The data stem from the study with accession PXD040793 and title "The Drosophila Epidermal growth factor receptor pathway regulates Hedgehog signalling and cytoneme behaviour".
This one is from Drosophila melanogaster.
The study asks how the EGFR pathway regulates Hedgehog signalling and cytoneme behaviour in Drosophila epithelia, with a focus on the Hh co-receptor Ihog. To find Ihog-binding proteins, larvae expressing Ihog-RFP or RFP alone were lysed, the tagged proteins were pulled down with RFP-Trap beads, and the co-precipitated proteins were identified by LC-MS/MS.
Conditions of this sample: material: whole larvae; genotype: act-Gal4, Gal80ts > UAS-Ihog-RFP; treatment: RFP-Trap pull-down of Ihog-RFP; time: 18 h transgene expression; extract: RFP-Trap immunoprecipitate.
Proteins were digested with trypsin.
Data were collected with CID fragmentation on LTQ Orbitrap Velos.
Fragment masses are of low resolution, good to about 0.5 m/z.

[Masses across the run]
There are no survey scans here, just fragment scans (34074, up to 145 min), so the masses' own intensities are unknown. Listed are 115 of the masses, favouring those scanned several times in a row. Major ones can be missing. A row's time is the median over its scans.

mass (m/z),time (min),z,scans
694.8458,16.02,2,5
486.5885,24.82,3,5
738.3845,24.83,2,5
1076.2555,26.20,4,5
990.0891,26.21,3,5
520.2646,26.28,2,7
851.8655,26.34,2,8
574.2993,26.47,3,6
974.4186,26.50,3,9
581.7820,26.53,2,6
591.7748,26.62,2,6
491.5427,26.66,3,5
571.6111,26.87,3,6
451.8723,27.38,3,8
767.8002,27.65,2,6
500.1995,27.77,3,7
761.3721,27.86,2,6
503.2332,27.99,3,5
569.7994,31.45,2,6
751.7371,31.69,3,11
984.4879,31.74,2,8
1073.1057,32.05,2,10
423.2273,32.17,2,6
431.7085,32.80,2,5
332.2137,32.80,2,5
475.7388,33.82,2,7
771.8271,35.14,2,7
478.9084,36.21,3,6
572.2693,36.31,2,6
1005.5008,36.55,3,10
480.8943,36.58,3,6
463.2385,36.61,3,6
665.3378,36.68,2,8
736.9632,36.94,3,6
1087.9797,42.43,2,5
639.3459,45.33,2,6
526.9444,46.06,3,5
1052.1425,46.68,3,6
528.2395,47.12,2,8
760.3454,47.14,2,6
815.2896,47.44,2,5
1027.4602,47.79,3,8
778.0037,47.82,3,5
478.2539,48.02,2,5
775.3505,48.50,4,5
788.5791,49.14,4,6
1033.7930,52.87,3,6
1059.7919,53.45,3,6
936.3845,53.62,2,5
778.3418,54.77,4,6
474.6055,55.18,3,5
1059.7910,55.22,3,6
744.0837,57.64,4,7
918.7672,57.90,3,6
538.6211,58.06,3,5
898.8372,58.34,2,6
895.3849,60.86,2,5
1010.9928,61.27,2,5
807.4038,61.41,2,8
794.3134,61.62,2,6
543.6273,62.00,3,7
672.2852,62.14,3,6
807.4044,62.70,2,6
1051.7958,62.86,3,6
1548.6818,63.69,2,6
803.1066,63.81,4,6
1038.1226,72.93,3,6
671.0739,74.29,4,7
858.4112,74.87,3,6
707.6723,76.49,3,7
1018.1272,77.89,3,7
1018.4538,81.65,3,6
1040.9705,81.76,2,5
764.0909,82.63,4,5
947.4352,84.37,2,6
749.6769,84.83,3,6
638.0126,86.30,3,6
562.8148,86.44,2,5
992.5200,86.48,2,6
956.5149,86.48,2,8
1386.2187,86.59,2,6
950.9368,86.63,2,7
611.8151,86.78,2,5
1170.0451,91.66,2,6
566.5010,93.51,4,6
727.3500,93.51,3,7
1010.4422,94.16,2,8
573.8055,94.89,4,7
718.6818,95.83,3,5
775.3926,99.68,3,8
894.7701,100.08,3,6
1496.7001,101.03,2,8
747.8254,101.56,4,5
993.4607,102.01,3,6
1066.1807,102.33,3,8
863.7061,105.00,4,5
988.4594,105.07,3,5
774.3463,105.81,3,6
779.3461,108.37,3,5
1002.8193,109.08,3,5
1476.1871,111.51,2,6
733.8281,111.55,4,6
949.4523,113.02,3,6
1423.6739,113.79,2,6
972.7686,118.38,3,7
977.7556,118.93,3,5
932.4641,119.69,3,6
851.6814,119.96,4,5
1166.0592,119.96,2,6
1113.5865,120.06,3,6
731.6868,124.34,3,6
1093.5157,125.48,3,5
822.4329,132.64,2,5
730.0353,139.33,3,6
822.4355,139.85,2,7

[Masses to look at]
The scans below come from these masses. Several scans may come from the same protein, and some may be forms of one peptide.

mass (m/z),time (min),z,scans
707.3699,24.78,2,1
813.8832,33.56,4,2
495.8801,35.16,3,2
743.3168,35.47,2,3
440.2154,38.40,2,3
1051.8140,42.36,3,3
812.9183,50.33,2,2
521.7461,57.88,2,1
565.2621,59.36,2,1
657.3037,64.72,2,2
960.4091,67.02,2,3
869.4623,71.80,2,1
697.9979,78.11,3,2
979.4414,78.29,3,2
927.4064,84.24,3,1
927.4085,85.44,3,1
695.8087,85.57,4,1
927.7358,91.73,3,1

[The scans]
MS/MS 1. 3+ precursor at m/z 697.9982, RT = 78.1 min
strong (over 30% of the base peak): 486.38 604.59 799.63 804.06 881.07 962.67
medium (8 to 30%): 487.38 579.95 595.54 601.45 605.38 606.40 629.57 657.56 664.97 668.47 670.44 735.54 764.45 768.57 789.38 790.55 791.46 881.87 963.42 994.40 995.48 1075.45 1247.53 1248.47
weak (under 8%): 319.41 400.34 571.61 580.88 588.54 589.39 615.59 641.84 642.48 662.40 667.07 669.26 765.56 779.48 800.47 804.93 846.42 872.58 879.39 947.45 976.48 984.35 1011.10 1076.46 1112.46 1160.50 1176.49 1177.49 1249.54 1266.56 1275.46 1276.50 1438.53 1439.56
Peptide: APYYQRPSSYDYDPTLR
P(correct): 99%
Alternative assignments: n/a
Annotation: y4 = 486.38, y4 M+1 = 487.38, y5 = 601.45, y11++ = 657.56, b11++ = 664.97, y12++ = 735.54, y6 = 764.45, y6 M+1 = 765.56, b6 = 779.48, y13-H2O++ = 790.55, y13++ = 799.63, b13++ = 804.06, y7 = 879.39, y14++ = 881.07, y15++ = 962.67, y16++ = 1011.10

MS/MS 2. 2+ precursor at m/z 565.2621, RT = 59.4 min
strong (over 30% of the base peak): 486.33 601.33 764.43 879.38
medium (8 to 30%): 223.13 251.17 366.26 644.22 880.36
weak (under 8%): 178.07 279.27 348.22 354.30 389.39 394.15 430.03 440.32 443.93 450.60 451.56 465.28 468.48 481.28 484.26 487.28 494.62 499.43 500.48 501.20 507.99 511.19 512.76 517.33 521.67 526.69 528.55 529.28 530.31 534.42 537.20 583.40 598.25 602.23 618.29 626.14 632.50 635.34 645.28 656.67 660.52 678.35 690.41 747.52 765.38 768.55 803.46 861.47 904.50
Relative to scan 1, the neutral mass is about 962.46 Da lighter. Shared peaks include that scan's y4, y5, y6 and y7.
Peptide: SYDYDPTLR
P(correct): 99%
Alternative assignments: n/a
Annotation: a2 = 223.13, b2 = 251.17, b3 = 366.26, y4 = 486.33, y4 M+1 = 487.28, a4 = 501.20, y8-H2O++ = 512.76, y8++ = 521.67, b4 = 529.28, b4 M+1 = 530.31, y5 = 601.33, y5 M+1 = 602.23, b5-H2O = 626.14, b5 = 644.22, b5 M+1 = 645.28, y6 = 764.43, y6 M+1 = 765.38, y7-H2O = 861.47, y7 = 879.38, y7 M+1 = 880.36

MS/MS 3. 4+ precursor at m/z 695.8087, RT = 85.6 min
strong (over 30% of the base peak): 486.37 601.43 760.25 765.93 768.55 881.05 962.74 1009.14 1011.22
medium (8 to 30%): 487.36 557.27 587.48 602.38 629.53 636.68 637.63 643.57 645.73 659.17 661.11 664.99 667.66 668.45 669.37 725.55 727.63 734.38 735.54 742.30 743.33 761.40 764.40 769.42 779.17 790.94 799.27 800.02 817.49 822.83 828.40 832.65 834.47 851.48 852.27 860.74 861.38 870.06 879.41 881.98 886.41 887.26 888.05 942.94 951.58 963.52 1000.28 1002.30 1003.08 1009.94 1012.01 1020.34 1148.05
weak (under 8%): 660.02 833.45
Against scan 1, the neutral mass is about 688.23 Da heavier. Recurring here: that scan's y4, y5, y6, y7, y14++, y15++ and y16++. Shifted by that mass, divided by the ion's charge: that scan's b11++ to 1009.14 (b17++ here), b13++ to 1148.05 (b19++ here).
Peptide: NDTDQDAPYYQRPSSYDYDPTLR
P(correct): 99%
Alternative assignments: n/a
Annotation: y4 = 486.37, y4 M+1 = 487.36, y5 = 601.43, y5 M+1 = 602.38, b12++ = 734.38, b7-H2O = 742.30, b7 = 760.25, b7 M+1 = 761.40, y6 = 764.40, b14-H2O++ or y20+++ = 817.49, b15++ = 870.06, y7 = 879.41, y14++ = 881.05, b16++ = 951.58, y15++ = 962.74, b17++ = 1009.14, y16++ = 1011.22, b9 = 1020.34, b19++ = 1148.05

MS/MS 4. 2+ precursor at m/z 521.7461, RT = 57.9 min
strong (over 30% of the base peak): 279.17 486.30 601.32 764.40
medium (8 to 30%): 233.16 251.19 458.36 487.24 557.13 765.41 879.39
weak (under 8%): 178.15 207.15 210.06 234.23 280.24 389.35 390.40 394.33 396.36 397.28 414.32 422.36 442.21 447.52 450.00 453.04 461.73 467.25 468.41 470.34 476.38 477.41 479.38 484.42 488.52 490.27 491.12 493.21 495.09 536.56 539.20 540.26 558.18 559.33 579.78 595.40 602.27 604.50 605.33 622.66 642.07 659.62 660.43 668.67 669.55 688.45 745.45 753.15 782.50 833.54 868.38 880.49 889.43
Relative to scan 2, the neutral mass is about 87.03 Da lighter. The peaks in common include that scan's y4, y5, y6 and y7. Shifted by that mass: scan 2's b3 to 279.17 (b2 here), b4 to 442.21 (b3 here), b5 to 557.13 (b4 here).
Peptide: YDYDPTLR
P(correct): 99%
Alternative assignments: n/a
Annotation: a2 = 251.19, b2 = 279.17, y3 = 389.35, b3 = 442.21, y4 = 486.30, y4 M+1 = 487.24, b4-H2O = 539.20, b4 = 557.13, b4 M+1 = 558.18, y5 = 601.32, y5 M+1 = 602.27, y6 = 764.40, y6 M+1 = 765.41, b7 = 868.38, y7 = 879.39, y7 M+1 = 880.49

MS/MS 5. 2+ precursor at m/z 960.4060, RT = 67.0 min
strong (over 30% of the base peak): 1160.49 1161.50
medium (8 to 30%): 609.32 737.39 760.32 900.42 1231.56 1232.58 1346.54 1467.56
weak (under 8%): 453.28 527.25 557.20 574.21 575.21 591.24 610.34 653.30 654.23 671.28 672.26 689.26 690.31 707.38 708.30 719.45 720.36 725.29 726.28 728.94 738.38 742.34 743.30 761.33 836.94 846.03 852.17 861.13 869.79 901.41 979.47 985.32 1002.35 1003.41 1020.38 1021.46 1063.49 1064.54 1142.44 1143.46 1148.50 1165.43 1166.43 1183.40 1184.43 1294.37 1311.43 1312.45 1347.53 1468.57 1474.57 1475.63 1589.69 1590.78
Peptide: NDTDQDAPYYQRPSSY
P(correct): 99%
Alternative assignments: n/a
Annotation: y4 = 453.28, b5-NH3 = 557.20, b5 = 574.21, y5 = 609.32, y5 M+1 = 610.34, b6-H2O = 671.28, b6 = 689.26, b6 M+1 = 690.31, y6-H2O = 719.45, y6-NH3 = 720.36, y6 = 737.39, y6 M+1 = 738.38, b7-H2O = 742.34, b7-NH3 = 743.30, b7 = 760.32, b7 M+1 = 761.33, y14++ = 846.03, y7 = 900.42, y7 M+1 = 901.41, b9-H2O = 1002.35, b9-NH3 = 1003.41, b9 = 1020.38, b9 M+1 = 1021.46, y8 = 1063.49, y8 M+1 = 1064.54, y9-NH3 = 1143.46, y9 = 1160.49, y9 M+1 = 1161.50, b10-H2O = 1165.43, b10 = 1183.40, b10 M+1 = 1184.43, y10 = 1231.56, y10 M+1 = 1232.58, b11 = 1311.43, b11 M+1 = 1312.45, y11 = 1346.54, y11 M+1 = 1347.53, b12 = 1467.56, b12 M+1 = 1468.57, y12 = 1474.57, y12 M+1 = 1475.63, y13 = 1589.69, y13 M+1 = 1590.78

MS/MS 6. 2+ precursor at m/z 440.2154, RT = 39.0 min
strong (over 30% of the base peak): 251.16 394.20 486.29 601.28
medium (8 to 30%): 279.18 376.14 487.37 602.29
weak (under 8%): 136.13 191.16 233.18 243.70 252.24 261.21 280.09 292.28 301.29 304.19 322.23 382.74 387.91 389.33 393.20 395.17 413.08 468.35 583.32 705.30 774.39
Against scan 4, the neutral mass is about 163.06 Da lighter. The peaks in common include scan 4's y3, y4 and y5. Moved by the same mass: that scan's b3 to 279.18 (b2 here), b4 to 394.20 (b3 here), b7 to 705.30 (b6 here).
Peptide: DYDPTLR
P(correct): 99%
Alternative assignments: n/a
Annotation: immonium Y = 136.13, y4++ = 243.70, a2 = 251.16, b2 = 279.18, y5++ = 301.29, b3-H2O = 376.14, y3 = 389.33, b3 = 394.20, b3 M+1 = 395.17, y4-H2O = 468.35, y4 = 486.29, y4 M+1 = 487.37, y5-H2O = 583.32, y5 = 601.28, y5 M+1 = 602.29, b6 = 705.30

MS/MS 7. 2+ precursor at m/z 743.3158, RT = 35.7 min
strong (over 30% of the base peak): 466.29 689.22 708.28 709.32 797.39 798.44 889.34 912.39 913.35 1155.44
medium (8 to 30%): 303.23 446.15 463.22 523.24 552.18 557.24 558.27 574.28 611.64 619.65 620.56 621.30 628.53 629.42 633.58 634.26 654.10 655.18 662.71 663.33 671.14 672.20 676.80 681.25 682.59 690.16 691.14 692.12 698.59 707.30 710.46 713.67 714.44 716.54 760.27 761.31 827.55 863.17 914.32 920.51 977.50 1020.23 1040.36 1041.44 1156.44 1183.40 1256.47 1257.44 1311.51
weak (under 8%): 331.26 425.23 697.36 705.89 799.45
Relative to scan 5, this peptide measures about 434.18 Da lighter. Shared peaks include that scan's b5, b6, b7, b10 and b11. Moved by the same mass: scan 5's y6 to 303.23 (y2 here), y7 to 466.29 (y3 here), y8 to 629.42 (y4 here), y10 to 797.39 (y6 here), y11 to 912.39 (y7 here).
Peptide: NDTDQDAPYYQR
P(correct): 99%
Alternative assignments: n/a
Annotation: y2 = 303.23, b3 = 331.26, b4 = 446.15, y3 = 466.29, b5-NH3 = 557.24, b5 = 574.28, y4 = 629.42, b6-H2O = 671.14, b6-NH3 = 672.20, b6 = 689.22, b6 M+1 = 690.16, y5-H2O = 708.28, y5-NH3 = 709.32, y5-NH3 M+1 = 710.46, b7 = 760.27, b7 M+1 = 761.31, y6 = 797.39, y6 M+1 = 798.44, y7 = 912.39, y7 M+1 = 913.35, y8 = 1040.36, y8 M+1 = 1041.44, y9 = 1155.44, y9 M+1 = 1156.44, b10 = 1183.40, y10 = 1256.47, y10 M+1 = 1257.44, b11 = 1311.51

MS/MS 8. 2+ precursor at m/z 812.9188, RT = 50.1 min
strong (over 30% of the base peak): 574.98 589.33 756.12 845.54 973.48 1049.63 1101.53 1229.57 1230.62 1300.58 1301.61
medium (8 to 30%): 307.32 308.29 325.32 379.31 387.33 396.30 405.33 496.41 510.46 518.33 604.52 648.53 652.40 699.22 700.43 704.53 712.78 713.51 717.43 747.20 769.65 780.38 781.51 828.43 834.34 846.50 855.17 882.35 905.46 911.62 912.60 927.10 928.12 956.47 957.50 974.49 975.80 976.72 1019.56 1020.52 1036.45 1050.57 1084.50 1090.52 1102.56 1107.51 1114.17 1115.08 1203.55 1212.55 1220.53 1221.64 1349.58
Peptide: NPLAQQQQQALEEK
P(correct): 99%
Alternative assignments: n/a
Annotation: b3 = 325.32, b4 = 396.30, y3 = 405.33, y4 = 518.33, y5 = 589.33, b6 = 652.40, y6 = 717.43, y13++ = 756.12, b7 = 780.38, b7 M+1 = 781.51, y7-NH3 = 828.43, y7 = 845.54, y7 M+1 = 846.50, y8-NH3 = 956.47, y8-NH3 M+1 = 957.50, y8 = 973.48, y8 M+1 = 974.49, b9-NH3 = 1019.56, b9 = 1036.45, y9-NH3 = 1084.50, b10-NH3 = 1090.52, y9 = 1101.53, y9 M+1 = 1102.56, b10 = 1107.51, b11-NH3 = 1203.55, y10-NH3 = 1212.55, b11 = 1220.53, b11 M+1 = 1221.64, y10 = 1229.57, y10 M+1 = 1230.62, y11 = 1300.58, y11 M+1 = 1301.61, b12 = 1349.58

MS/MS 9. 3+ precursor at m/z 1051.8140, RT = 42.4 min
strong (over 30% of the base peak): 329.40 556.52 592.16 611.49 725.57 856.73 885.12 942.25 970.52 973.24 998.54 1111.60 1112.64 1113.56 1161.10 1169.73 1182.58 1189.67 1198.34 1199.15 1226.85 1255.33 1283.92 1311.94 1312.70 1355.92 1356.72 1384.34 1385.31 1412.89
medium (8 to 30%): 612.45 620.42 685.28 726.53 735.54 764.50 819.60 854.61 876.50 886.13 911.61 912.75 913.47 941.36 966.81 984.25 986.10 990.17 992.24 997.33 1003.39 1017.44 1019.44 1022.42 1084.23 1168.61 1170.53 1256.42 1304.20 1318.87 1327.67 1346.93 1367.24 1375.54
Peptide: AGGSNGSNNGNNNNLNQSAE[+57.0215]AGSIENPGKPGR
P(correct): 40%
Alternative assignments: AGGSNGSNNGNNNNLNQSAEAGSIE[+57.0215]NPGKPGR - 20%
The peaks do not settle the modification site.
Annotation (best match): y3 = 329.40, y11++ = 556.52, y12++ = 592.16, y6 = 611.49, y6 M+1 = 612.45, y13++ = 685.28, y7 = 725.57, y7 M+1 = 726.53, y8 = 854.61, y17++ = 885.12, b11-NH3 = 913.47, y19++ = 998.54, b21++ or y31-H2O+++ = 1022.42, y11 = 1111.60, y21++ = 1112.64, y22++ = 1169.73, y12 = 1182.58, y23++ = 1198.34, y24++ = 1255.33, b27-H2O++ or y25++ = 1311.94, y26-H2O++ = 1346.93, y26++ = 1355.92, y27++ = 1384.34

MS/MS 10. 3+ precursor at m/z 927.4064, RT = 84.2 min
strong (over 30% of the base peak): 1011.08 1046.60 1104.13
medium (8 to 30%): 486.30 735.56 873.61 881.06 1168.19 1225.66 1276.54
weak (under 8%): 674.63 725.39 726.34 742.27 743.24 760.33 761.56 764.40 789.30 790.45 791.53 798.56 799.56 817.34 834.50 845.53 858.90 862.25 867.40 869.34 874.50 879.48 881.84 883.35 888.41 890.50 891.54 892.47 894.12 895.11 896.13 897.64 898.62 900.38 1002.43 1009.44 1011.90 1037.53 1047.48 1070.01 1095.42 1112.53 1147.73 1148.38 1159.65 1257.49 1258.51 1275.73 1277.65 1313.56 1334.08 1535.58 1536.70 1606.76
Same neutral mass as scan 3, in a different charge state. The peaks in common include scan 3's b7, y4, y6, y7, y14++ and y16++.
Peptide: NDTDQDAPYYQRPSSYDYDPTLR
P(correct): 99%
Alternative assignments: n/a
Annotation: y4 = 486.30, y12++ = 735.56, b7-H2O = 742.27, b7-NH3 = 743.24, b7 = 760.33, y6 = 764.40, y7 = 879.48, y14++ = 881.06, y16++ = 1011.08, y17++ = 1046.60, y18++ = 1104.13, y9-NH3 = 1112.53, y19++ = 1168.19, y20++ = 1225.66, y21++ = 1276.54, y11 = 1313.56

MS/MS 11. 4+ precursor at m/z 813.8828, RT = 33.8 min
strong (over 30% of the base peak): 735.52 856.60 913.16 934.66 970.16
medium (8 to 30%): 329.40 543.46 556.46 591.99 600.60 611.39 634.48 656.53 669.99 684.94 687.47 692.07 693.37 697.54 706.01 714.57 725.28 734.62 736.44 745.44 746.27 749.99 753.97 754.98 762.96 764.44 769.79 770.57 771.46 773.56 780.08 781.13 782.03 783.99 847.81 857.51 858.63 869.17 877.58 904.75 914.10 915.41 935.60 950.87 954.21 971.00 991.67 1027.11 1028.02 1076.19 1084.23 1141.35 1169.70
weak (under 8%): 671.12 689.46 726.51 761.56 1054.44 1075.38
Peptide: RAGGSNGSNNGNNNNLNQSAEAGSIENPGKPGR
P(correct): 99%
Alternative assignments: n/a
Annotation: y11++ = 556.46, y12++ or b13-H2O++ = 591.99, y6 = 611.39, y13++ = 656.53, b8 = 687.47, y14++ = 692.07, y7 = 725.28, y15++ = 735.52, y17++ = 856.60, y18++ = 913.16, b10 = 915.41, y19++ = 970.16, y10 = 1054.44, y21++ = 1084.23, y22++ = 1141.35, y23++ = 1169.70

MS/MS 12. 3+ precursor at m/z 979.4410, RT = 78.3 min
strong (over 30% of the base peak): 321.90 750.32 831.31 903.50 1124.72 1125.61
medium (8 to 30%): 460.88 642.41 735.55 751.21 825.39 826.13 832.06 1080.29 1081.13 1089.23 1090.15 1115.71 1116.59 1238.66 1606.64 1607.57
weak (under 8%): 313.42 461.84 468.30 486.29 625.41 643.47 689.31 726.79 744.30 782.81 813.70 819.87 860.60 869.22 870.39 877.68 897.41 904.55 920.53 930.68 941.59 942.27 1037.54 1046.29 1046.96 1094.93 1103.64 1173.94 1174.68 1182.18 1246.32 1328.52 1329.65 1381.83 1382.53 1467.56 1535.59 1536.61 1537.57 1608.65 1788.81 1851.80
Relative to scan 3, the neutral mass is about 156.10 Da heavier. Moved by the same mass, divided by the ion's charge: scan 3's y4 to 642.41 (y5 here), y6 to 920.53 (y7 here), y16++ to 1089.23 (y17++ here).
Peptide: NDTDQDAPYYQRPSSYDYDPTLRR
P(correct): 99%
Alternative assignments: n/a
Annotation: y5++ = 321.90, y7++ = 460.88, y5-NH3 = 625.41, y5 = 642.41, b6 = 689.31, y12++ = 735.55, y18+++ = 750.32, y13++ = 813.70, y20-H2O+++ or y20-NH3+++ = 825.39, b14++ = 826.13, y20+++ = 831.31, y14++ = 877.68, y22+++ or y7-NH3 = 903.50, y7 = 920.53, y23+++ = 941.59, y17-H2O++ = 1080.29, y17++ = 1089.23, y18-H2O++ = 1115.71, y18++ = 1124.72, y19++ = 1182.18, y20++ = 1246.32, b23++ = 1381.83, b12 = 1467.56

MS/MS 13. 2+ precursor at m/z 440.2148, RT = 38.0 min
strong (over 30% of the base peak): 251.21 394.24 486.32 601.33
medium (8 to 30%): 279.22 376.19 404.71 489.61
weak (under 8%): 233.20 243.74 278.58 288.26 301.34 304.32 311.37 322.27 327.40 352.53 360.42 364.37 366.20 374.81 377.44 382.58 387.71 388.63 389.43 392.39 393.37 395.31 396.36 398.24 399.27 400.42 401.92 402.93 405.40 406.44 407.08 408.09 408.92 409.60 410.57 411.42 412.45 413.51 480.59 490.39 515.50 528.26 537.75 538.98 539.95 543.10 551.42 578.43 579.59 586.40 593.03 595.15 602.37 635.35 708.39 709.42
Same precursor as scan 6. The peaks in common include scan 6's b2, b3, y3, y4 and y5.
Peptide: DYDPTLR
P(correct): 98%
Alternative assignments: n/a
Annotation: a2 = 251.21, b2 = 279.22, y2 = 288.26, b3-H2O = 376.19, y3 = 389.43, b3 = 394.24, b3 M+1 = 395.31, y4 = 486.32, y5 = 601.33, y5 M+1 = 602.37

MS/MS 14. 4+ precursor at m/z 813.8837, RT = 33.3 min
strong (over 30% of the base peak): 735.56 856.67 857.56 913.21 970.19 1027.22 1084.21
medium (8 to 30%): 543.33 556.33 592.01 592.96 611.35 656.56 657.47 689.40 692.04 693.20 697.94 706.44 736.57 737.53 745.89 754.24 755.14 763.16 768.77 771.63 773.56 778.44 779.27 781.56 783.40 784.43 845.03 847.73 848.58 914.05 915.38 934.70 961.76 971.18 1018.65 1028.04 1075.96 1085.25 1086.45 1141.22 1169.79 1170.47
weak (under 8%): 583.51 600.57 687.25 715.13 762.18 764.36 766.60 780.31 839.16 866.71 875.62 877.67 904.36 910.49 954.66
The same precursor as scan 11. The peaks in common include that scan's y14++, y15++, y17++, y18++, y19++, y21++, y22++ and y23++.
Peptide: RAGGSNGSNNGNNNNLNQSAEAGSIENPGKPGR
P(correct): 99%
Alternative assignments: n/a
Annotation: b6 = 543.33, y6 = 611.35, y13++ = 656.56, b8 = 687.25, y14++ = 692.04, y15++ = 735.56, b16++ = 771.63, b9-H2O = 783.40, y17++ = 856.67, y18++ = 913.21, b10 = 915.38, y19++ = 970.19, y20++ = 1027.22, y21++ = 1084.21, y22++ = 1141.22, y23++ = 1169.79

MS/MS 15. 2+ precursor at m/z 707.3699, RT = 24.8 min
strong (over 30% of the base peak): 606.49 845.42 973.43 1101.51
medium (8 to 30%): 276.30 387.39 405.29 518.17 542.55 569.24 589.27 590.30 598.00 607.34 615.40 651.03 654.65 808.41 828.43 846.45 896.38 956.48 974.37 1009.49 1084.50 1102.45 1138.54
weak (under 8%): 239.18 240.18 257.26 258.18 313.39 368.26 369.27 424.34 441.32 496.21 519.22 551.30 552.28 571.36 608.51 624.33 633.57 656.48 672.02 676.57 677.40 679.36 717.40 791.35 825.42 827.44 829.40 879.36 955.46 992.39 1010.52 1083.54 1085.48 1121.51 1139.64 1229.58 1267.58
Against scan 8, the neutral mass is about 211.10 Da lighter. Recurring here: scan 8's y3, y4, y5, y6, y7, y8, y9 and y10. Moved by the same mass: scan 8's b6 to 441.32 (b4 here), b7 to 569.24 (b5 here), b9 to 825.42 (b7 here), b10 to 896.38 (b8 here), b11 to 1009.49 (b9 here).
Peptide: LAQQQQQALEEK
P(correct): 99%
Alternative assignments: n/a
Annotation: y2-H2O = 258.18, y2 = 276.30, y3 = 405.29, b4 = 441.32, y4 = 518.17, y4 M+1 = 519.22, b5 = 569.24, y5-H2O = 571.36, y5 = 589.27, y5 M+1 = 590.30, y10-H2O++ = 606.49, y10++ = 615.40, y11++ = 651.03, b6-H2O = 679.36, y6 = 717.40, b7-NH3 = 808.41, b7 = 825.42, y7-H2O = 827.44, y7-NH3 = 828.43, y7-NH3 M+1 = 829.40, y7 = 845.42, y7 M+1 = 846.45, b8-NH3 = 879.36, b8 = 896.38, y8-H2O = 955.46, y8-NH3 = 956.48, y8 = 973.43, y8 M+1 = 974.37, b9-NH3 = 992.39, b9 = 1009.49, b9 M+1 = 1010.52, y9-H2O = 1083.54, y9-NH3 = 1084.50, y9-NH3 M+1 = 1085.48, y9 = 1101.51, y9 M+1 = 1102.45, b10-NH3 = 1121.51, b10 = 1138.54, b10 M+1 = 1139.64, y10 = 1229.58, b11 = 1267.58

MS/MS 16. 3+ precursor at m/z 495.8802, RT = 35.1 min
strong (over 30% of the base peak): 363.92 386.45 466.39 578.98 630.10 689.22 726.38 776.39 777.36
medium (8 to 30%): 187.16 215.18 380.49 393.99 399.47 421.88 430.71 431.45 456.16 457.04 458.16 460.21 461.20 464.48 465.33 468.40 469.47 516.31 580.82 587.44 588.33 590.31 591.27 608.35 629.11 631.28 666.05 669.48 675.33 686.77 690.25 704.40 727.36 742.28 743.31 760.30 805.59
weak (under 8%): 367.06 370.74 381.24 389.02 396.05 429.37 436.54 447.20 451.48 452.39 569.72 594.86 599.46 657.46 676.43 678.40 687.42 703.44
Same neutral mass as scan 7, in a different charge state. Shared peaks include scan 7's b6, b7 and y3.
Peptide: NDTDQDAPYYQR
P(correct): 99%
Alternative assignments: n/a
Annotation: y5++ = 363.92, y6++ = 399.47, b8++ = 429.37, y7++ = 457.04, y3 = 466.39, y11++ = 686.77, b6 = 689.22, b6 M+1 = 690.25, y5 = 726.38, y5 M+1 = 727.36, b7-H2O = 742.28, b7 = 760.30

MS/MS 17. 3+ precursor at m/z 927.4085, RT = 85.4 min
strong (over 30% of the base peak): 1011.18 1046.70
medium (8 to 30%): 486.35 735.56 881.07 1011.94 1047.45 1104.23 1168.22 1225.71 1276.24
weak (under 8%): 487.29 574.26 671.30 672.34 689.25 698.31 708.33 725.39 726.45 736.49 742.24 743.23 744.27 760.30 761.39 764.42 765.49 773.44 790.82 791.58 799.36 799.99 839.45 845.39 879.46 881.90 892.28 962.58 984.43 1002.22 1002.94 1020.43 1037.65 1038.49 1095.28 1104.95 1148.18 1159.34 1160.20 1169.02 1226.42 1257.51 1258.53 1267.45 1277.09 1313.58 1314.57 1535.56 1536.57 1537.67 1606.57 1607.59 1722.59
Same neutral mass as scan 3, in a different charge state and at about the same time. Shared peaks include scan 3's b7, b19++, y4, y6, y14++, y15++ and y16++.
Peptide: NDTDQDAPYYQRPSSYDYDPTLR
P(correct): 99%
Alternative assignments: n/a
Annotation: y4 = 486.35, y4 M+1 = 487.29, b6 = 689.25, b12-H2O++ = 725.39, y12++ = 735.56, b7-H2O = 742.24, b7-NH3 = 743.23, b7-NH3 M+1 = 744.27, b7 = 760.30, b7 M+1 = 761.39, y6 = 764.42, y6 M+1 = 765.49, y13++ = 799.36, y14++ = 881.07, y15++ = 962.58, y16++ = 1011.18, y17++ = 1046.70, y18++ = 1104.23, b19++ = 1148.18, y19++ = 1168.22, y20++ = 1225.71, y21++ = 1276.24, y11 = 1313.58, y11 M+1 = 1314.57

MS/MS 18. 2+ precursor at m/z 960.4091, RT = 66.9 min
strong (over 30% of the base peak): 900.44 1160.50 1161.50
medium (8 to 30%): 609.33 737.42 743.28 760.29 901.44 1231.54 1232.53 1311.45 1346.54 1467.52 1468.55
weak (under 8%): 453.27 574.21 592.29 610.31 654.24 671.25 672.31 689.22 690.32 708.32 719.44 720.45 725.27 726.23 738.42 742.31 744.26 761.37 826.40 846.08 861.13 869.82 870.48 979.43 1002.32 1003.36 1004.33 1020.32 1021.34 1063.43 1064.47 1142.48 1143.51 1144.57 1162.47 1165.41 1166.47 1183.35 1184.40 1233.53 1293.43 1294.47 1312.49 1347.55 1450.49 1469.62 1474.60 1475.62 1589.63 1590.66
Same precursor as scan 5 and at about the same time. Shared peaks include scan 5's y7, y8, y9, y10, y11, y12, y13 and y14++.
Peptide: NDTDQDAPYYQRPSSY
P(correct): 99%
Alternative assignments: n/a
Annotation: y4 = 453.27, b5 = 574.21, y5-NH3 = 592.29, y5 = 609.33, y5 M+1 = 610.31, b6-H2O = 671.25, b6 = 689.22, b6 M+1 = 690.32, y6 = 737.42, y6 M+1 = 738.42, b7-H2O = 742.31, b7-NH3 = 743.28, b7-NH3 M+1 = 744.26, b7 = 760.29, b7 M+1 = 761.37, y14++ = 846.08, y7 = 900.44, y7 M+1 = 901.44, b9-H2O = 1002.32, b9-NH3 = 1003.36, b9-NH3 M+1 = 1004.33, b9 = 1020.32, b9 M+1 = 1021.34, y8 = 1063.43, y8 M+1 = 1064.47, y9-H2O = 1142.48, y9-NH3 = 1143.51, y9-NH3 M+1 = 1144.57, y9 = 1160.50, y9 M+1 = 1161.50, b10-H2O = 1165.41, b10 = 1183.35, b10 M+1 = 1184.40, y10 = 1231.54, y10 M+1 = 1232.53, b11-H2O = 1293.43, b11-NH3 = 1294.47, b11 = 1311.45, b11 M+1 = 1312.49, y11 = 1346.54, y11 M+1 = 1347.55, b12 = 1467.52, b12 M+1 = 1468.55, y12 = 1474.60, y12 M+1 = 1475.62, y13 = 1589.63, y13 M+1 = 1590.66

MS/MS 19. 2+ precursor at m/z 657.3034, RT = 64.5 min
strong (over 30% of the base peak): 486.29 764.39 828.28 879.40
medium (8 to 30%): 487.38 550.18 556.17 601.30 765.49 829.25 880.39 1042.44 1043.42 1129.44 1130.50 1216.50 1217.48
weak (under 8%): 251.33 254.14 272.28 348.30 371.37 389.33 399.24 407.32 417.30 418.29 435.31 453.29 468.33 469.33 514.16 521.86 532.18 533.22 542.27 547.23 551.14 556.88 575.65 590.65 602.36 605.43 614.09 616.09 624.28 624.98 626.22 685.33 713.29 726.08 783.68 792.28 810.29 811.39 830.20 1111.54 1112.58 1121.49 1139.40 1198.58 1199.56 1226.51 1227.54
Relative to scan 2, the neutral mass is about 184.08 Da heavier. The peaks in common include scan 2's y4, y5, y6 and y7. Moved by the same mass: that scan's b3 to 550.18 (b5 here), b4 to 713.29 (b6 here), b5 to 828.28 (b7 here).
Peptide: PSSYDYDPTLR
P(correct): 99%
Alternative assignments: n/a
Annotation: b3-H2O = 254.14, b3 = 272.28, y3 = 389.33, b4-H2O = 417.30, b4-H2O M+1 = 418.29, y4-H2O = 468.33, y4 = 486.29, y4 M+1 = 487.38, b5-H2O = 532.18, b5-H2O M+1 = 533.22, b5 = 550.18, b5 M+1 = 551.14, y9-H2O++ = 556.17, y5 = 601.30, y5 M+1 = 602.36, b6 = 713.29, y6 = 764.39, y6 M+1 = 765.49, b7-H2O = 810.29, b7-H2O M+1 = 811.39, b7 = 828.28, b7 M+1 = 829.25, y7 = 879.40, y7 M+1 = 880.39, y8 = 1042.44, y8 M+1 = 1043.42, y9 = 1129.44, y9 M+1 = 1130.50, y10 = 1216.50, y10 M+1 = 1217.48

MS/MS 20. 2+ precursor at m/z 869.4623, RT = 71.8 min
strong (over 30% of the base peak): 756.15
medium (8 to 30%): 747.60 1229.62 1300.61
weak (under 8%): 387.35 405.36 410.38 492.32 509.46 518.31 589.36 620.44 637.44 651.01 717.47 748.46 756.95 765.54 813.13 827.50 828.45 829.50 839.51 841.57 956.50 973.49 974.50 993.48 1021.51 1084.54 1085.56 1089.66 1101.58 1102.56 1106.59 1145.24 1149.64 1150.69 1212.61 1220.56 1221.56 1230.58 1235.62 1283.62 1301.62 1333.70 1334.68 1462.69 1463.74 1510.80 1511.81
Compared with scan 8, the neutral mass is about 113.09 Da heavier. Shared peaks include scan 8's y4, y5, y6, y8, y9, y10, y11 and y13++. Shifted by that mass: scan 8's b9 to 1149.64 (b10 here), b10 to 1220.56 (b11 here), b11 to 1333.70 (b12 here), b12 to 1462.69 (b13 here).
Peptide: LNPLAQQQQQALEEK
P(correct): 99%
Alternative assignments: n/a
Annotation: y3-H2O = 387.35, y3 = 405.36, y4 = 518.31, y5 = 589.36, y6 = 717.47, y13++ = 756.15, y7-NH3 = 828.45, y7-NH3 M+1 = 829.50, y8 = 973.49, y8 M+1 = 974.50, b9 = 1021.51, y9-NH3 = 1084.54, y9-NH3 M+1 = 1085.56, y9 = 1101.58, y9 M+1 = 1102.56, b10 = 1149.64, b10 M+1 = 1150.69, y10-NH3 = 1212.61, b11 = 1220.56, b11 M+1 = 1221.56, y10 = 1229.62, y10 M+1 = 1230.58, y11 = 1300.61, y11 M+1 = 1301.62, b12 = 1333.70, b12 M+1 = 1334.68, b13 = 1462.69, b13 M+1 = 1463.74

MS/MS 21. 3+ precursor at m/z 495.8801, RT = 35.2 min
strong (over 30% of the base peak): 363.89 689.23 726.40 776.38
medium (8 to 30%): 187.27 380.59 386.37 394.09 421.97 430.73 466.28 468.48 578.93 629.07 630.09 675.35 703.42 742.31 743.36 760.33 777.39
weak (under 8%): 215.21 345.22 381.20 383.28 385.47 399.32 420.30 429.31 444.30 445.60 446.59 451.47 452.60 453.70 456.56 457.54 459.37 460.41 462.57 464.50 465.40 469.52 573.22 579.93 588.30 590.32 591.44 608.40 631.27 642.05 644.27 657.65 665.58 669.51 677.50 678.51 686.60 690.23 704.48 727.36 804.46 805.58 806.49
The same precursor as scan 16 and at about the same time. Recurring here: that scan's b6, b7, y3, y5, y5++ and y6++.
Peptide: NDTDQDAPYYQR
P(correct): 99%
Alternative assignments: n/a
Annotation: y5++ = 363.89, b7++ = 380.59, y6++ = 399.32, y3 = 466.28, y10++ = 629.07, b6 = 689.23, b6 M+1 = 690.23, y5 = 726.40, y5 M+1 = 727.36, b7-H2O = 742.31, b7 = 760.33

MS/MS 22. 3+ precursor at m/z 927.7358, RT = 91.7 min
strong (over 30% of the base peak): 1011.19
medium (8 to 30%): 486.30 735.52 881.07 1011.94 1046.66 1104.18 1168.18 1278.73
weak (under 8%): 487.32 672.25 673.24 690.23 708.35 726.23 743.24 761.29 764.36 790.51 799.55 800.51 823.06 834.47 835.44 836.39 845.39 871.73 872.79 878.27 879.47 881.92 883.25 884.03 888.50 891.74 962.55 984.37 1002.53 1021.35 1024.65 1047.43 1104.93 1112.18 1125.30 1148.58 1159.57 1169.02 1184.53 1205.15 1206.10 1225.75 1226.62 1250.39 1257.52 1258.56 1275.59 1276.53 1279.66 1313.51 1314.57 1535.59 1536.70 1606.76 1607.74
Relative to scan 3, this peptide measures about 0.98 Da heavier. Shared peaks include scan 3's y4, y6, y7, y14++, y15++ and y16++.
Peptide: N[+0.9840]DTDQDAPYYQRPSSYDYDPTLR
P(correct): 70%
Alternative assignments: NDTDQ[+0.9840]DAPYYQRPSSYDYDPTLR - 20%
The peaks do not settle the modification site.
Annotation (best match): y4 = 486.30, y4 M+1 = 487.32, b6 = 690.23, y12++ = 735.52, b7-H2O = 743.24, b7 = 761.29, y6 = 764.36, y13++ = 799.55, y7 = 879.47, y14++ = 881.07, y15++ = 962.55, y16++ = 1011.19, b9 = 1021.35, y17++ = 1046.66, y18++ = 1104.18, b19++ = 1148.58, y19++ = 1168.18, y20++ = 1225.75, y11 = 1313.51, y11 M+1 = 1314.57

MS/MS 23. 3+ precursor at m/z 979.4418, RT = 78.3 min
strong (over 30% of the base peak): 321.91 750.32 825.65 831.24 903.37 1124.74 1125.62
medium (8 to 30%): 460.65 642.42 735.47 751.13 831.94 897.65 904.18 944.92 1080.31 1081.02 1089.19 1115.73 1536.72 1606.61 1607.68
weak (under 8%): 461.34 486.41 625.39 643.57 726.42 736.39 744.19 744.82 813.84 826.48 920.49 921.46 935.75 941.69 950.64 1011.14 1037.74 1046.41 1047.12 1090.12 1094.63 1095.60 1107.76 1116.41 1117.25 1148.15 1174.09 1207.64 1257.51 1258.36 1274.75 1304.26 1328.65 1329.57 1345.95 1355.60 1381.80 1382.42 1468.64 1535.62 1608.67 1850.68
Same precursor as scan 12 and at about the same time. Recurring here: that scan's y5++, y7, y7++, y12++, y17++, y18++, y18+++ and y20+++.
Peptide: NDTDQDAPYYQRPSSYDYDPTLRR
P(correct): 90%
Alternative assignments: n/a
Annotation: y5++ = 321.91, y7++ = 460.65, y5-NH3 = 625.39, y5 = 642.42, y5 M+1 = 643.57, y12++ = 735.47, y18+++ = 750.32, y20+++ = 831.24, y22+++ = 903.37, y7 = 920.49, y17-H2O++ = 1080.31, y17++ = 1089.19, y18-H2O++ = 1115.73, y18++ = 1124.74, b19++ = 1148.15, y11-NH3 = 1355.60, b23++ = 1381.80, a13 = 1536.72, y13-H2O = 1607.68, y13-H2O M+1 = 1608.67

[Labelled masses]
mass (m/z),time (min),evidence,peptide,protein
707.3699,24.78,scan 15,LAQQQQQALEEK,ihog
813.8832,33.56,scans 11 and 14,RAGGSNGSNNGNNNNLNQSAEAGSIENPGKPGR,ihog
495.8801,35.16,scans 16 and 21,NDTDQDAPYYQR,ihog
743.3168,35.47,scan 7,NDTDQDAPYYQR,ihog
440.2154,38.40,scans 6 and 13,DYDPTLR,ihog
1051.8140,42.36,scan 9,AGGSNGSNNGNNNNLNQSAE[+57.0215]AGSIENPGKPGR (only a guess),"ihog, if the peptide is right"
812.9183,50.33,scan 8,NPLAQQQQQALEEK,ihog
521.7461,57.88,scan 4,YDYDPTLR,ihog
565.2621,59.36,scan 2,SYDYDPTLR,ihog
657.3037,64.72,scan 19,PSSYDYDPTLR,ihog
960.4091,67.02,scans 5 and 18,NDTDQDAPYYQRPSSY,ihog
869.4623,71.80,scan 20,LNPLAQQQQQALEEK,ihog
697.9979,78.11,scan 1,APYYQRPSSYDYDPTLR,ihog
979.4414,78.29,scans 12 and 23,NDTDQDAPYYQRPSSYDYDPTLRR,ihog
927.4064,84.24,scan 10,NDTDQDAPYYQRPSSYDYDPTLR,ihog
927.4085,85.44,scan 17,NDTDQDAPYYQRPSSYDYDPTLR,ihog
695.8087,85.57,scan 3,NDTDQDAPYYQRPSSYDYDPTLR,ihog
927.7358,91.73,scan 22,N[+0.9840]DTDQDAPYYQRPSSYDYDPTLR (site uncertain),ihog

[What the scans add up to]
- Scans 1, 2, 3, 4, 5, 6, 7, 8, 10, 11, 12, 13, 14, 15, 16, 17, 18, 19, 20, 21, 22 and 23: 13 peptides of Interference hedgehog (ihog, Q9VM64). These scans cover residues 776-814 and 829-861 of its 886 residues. Scan 9 may belong here too.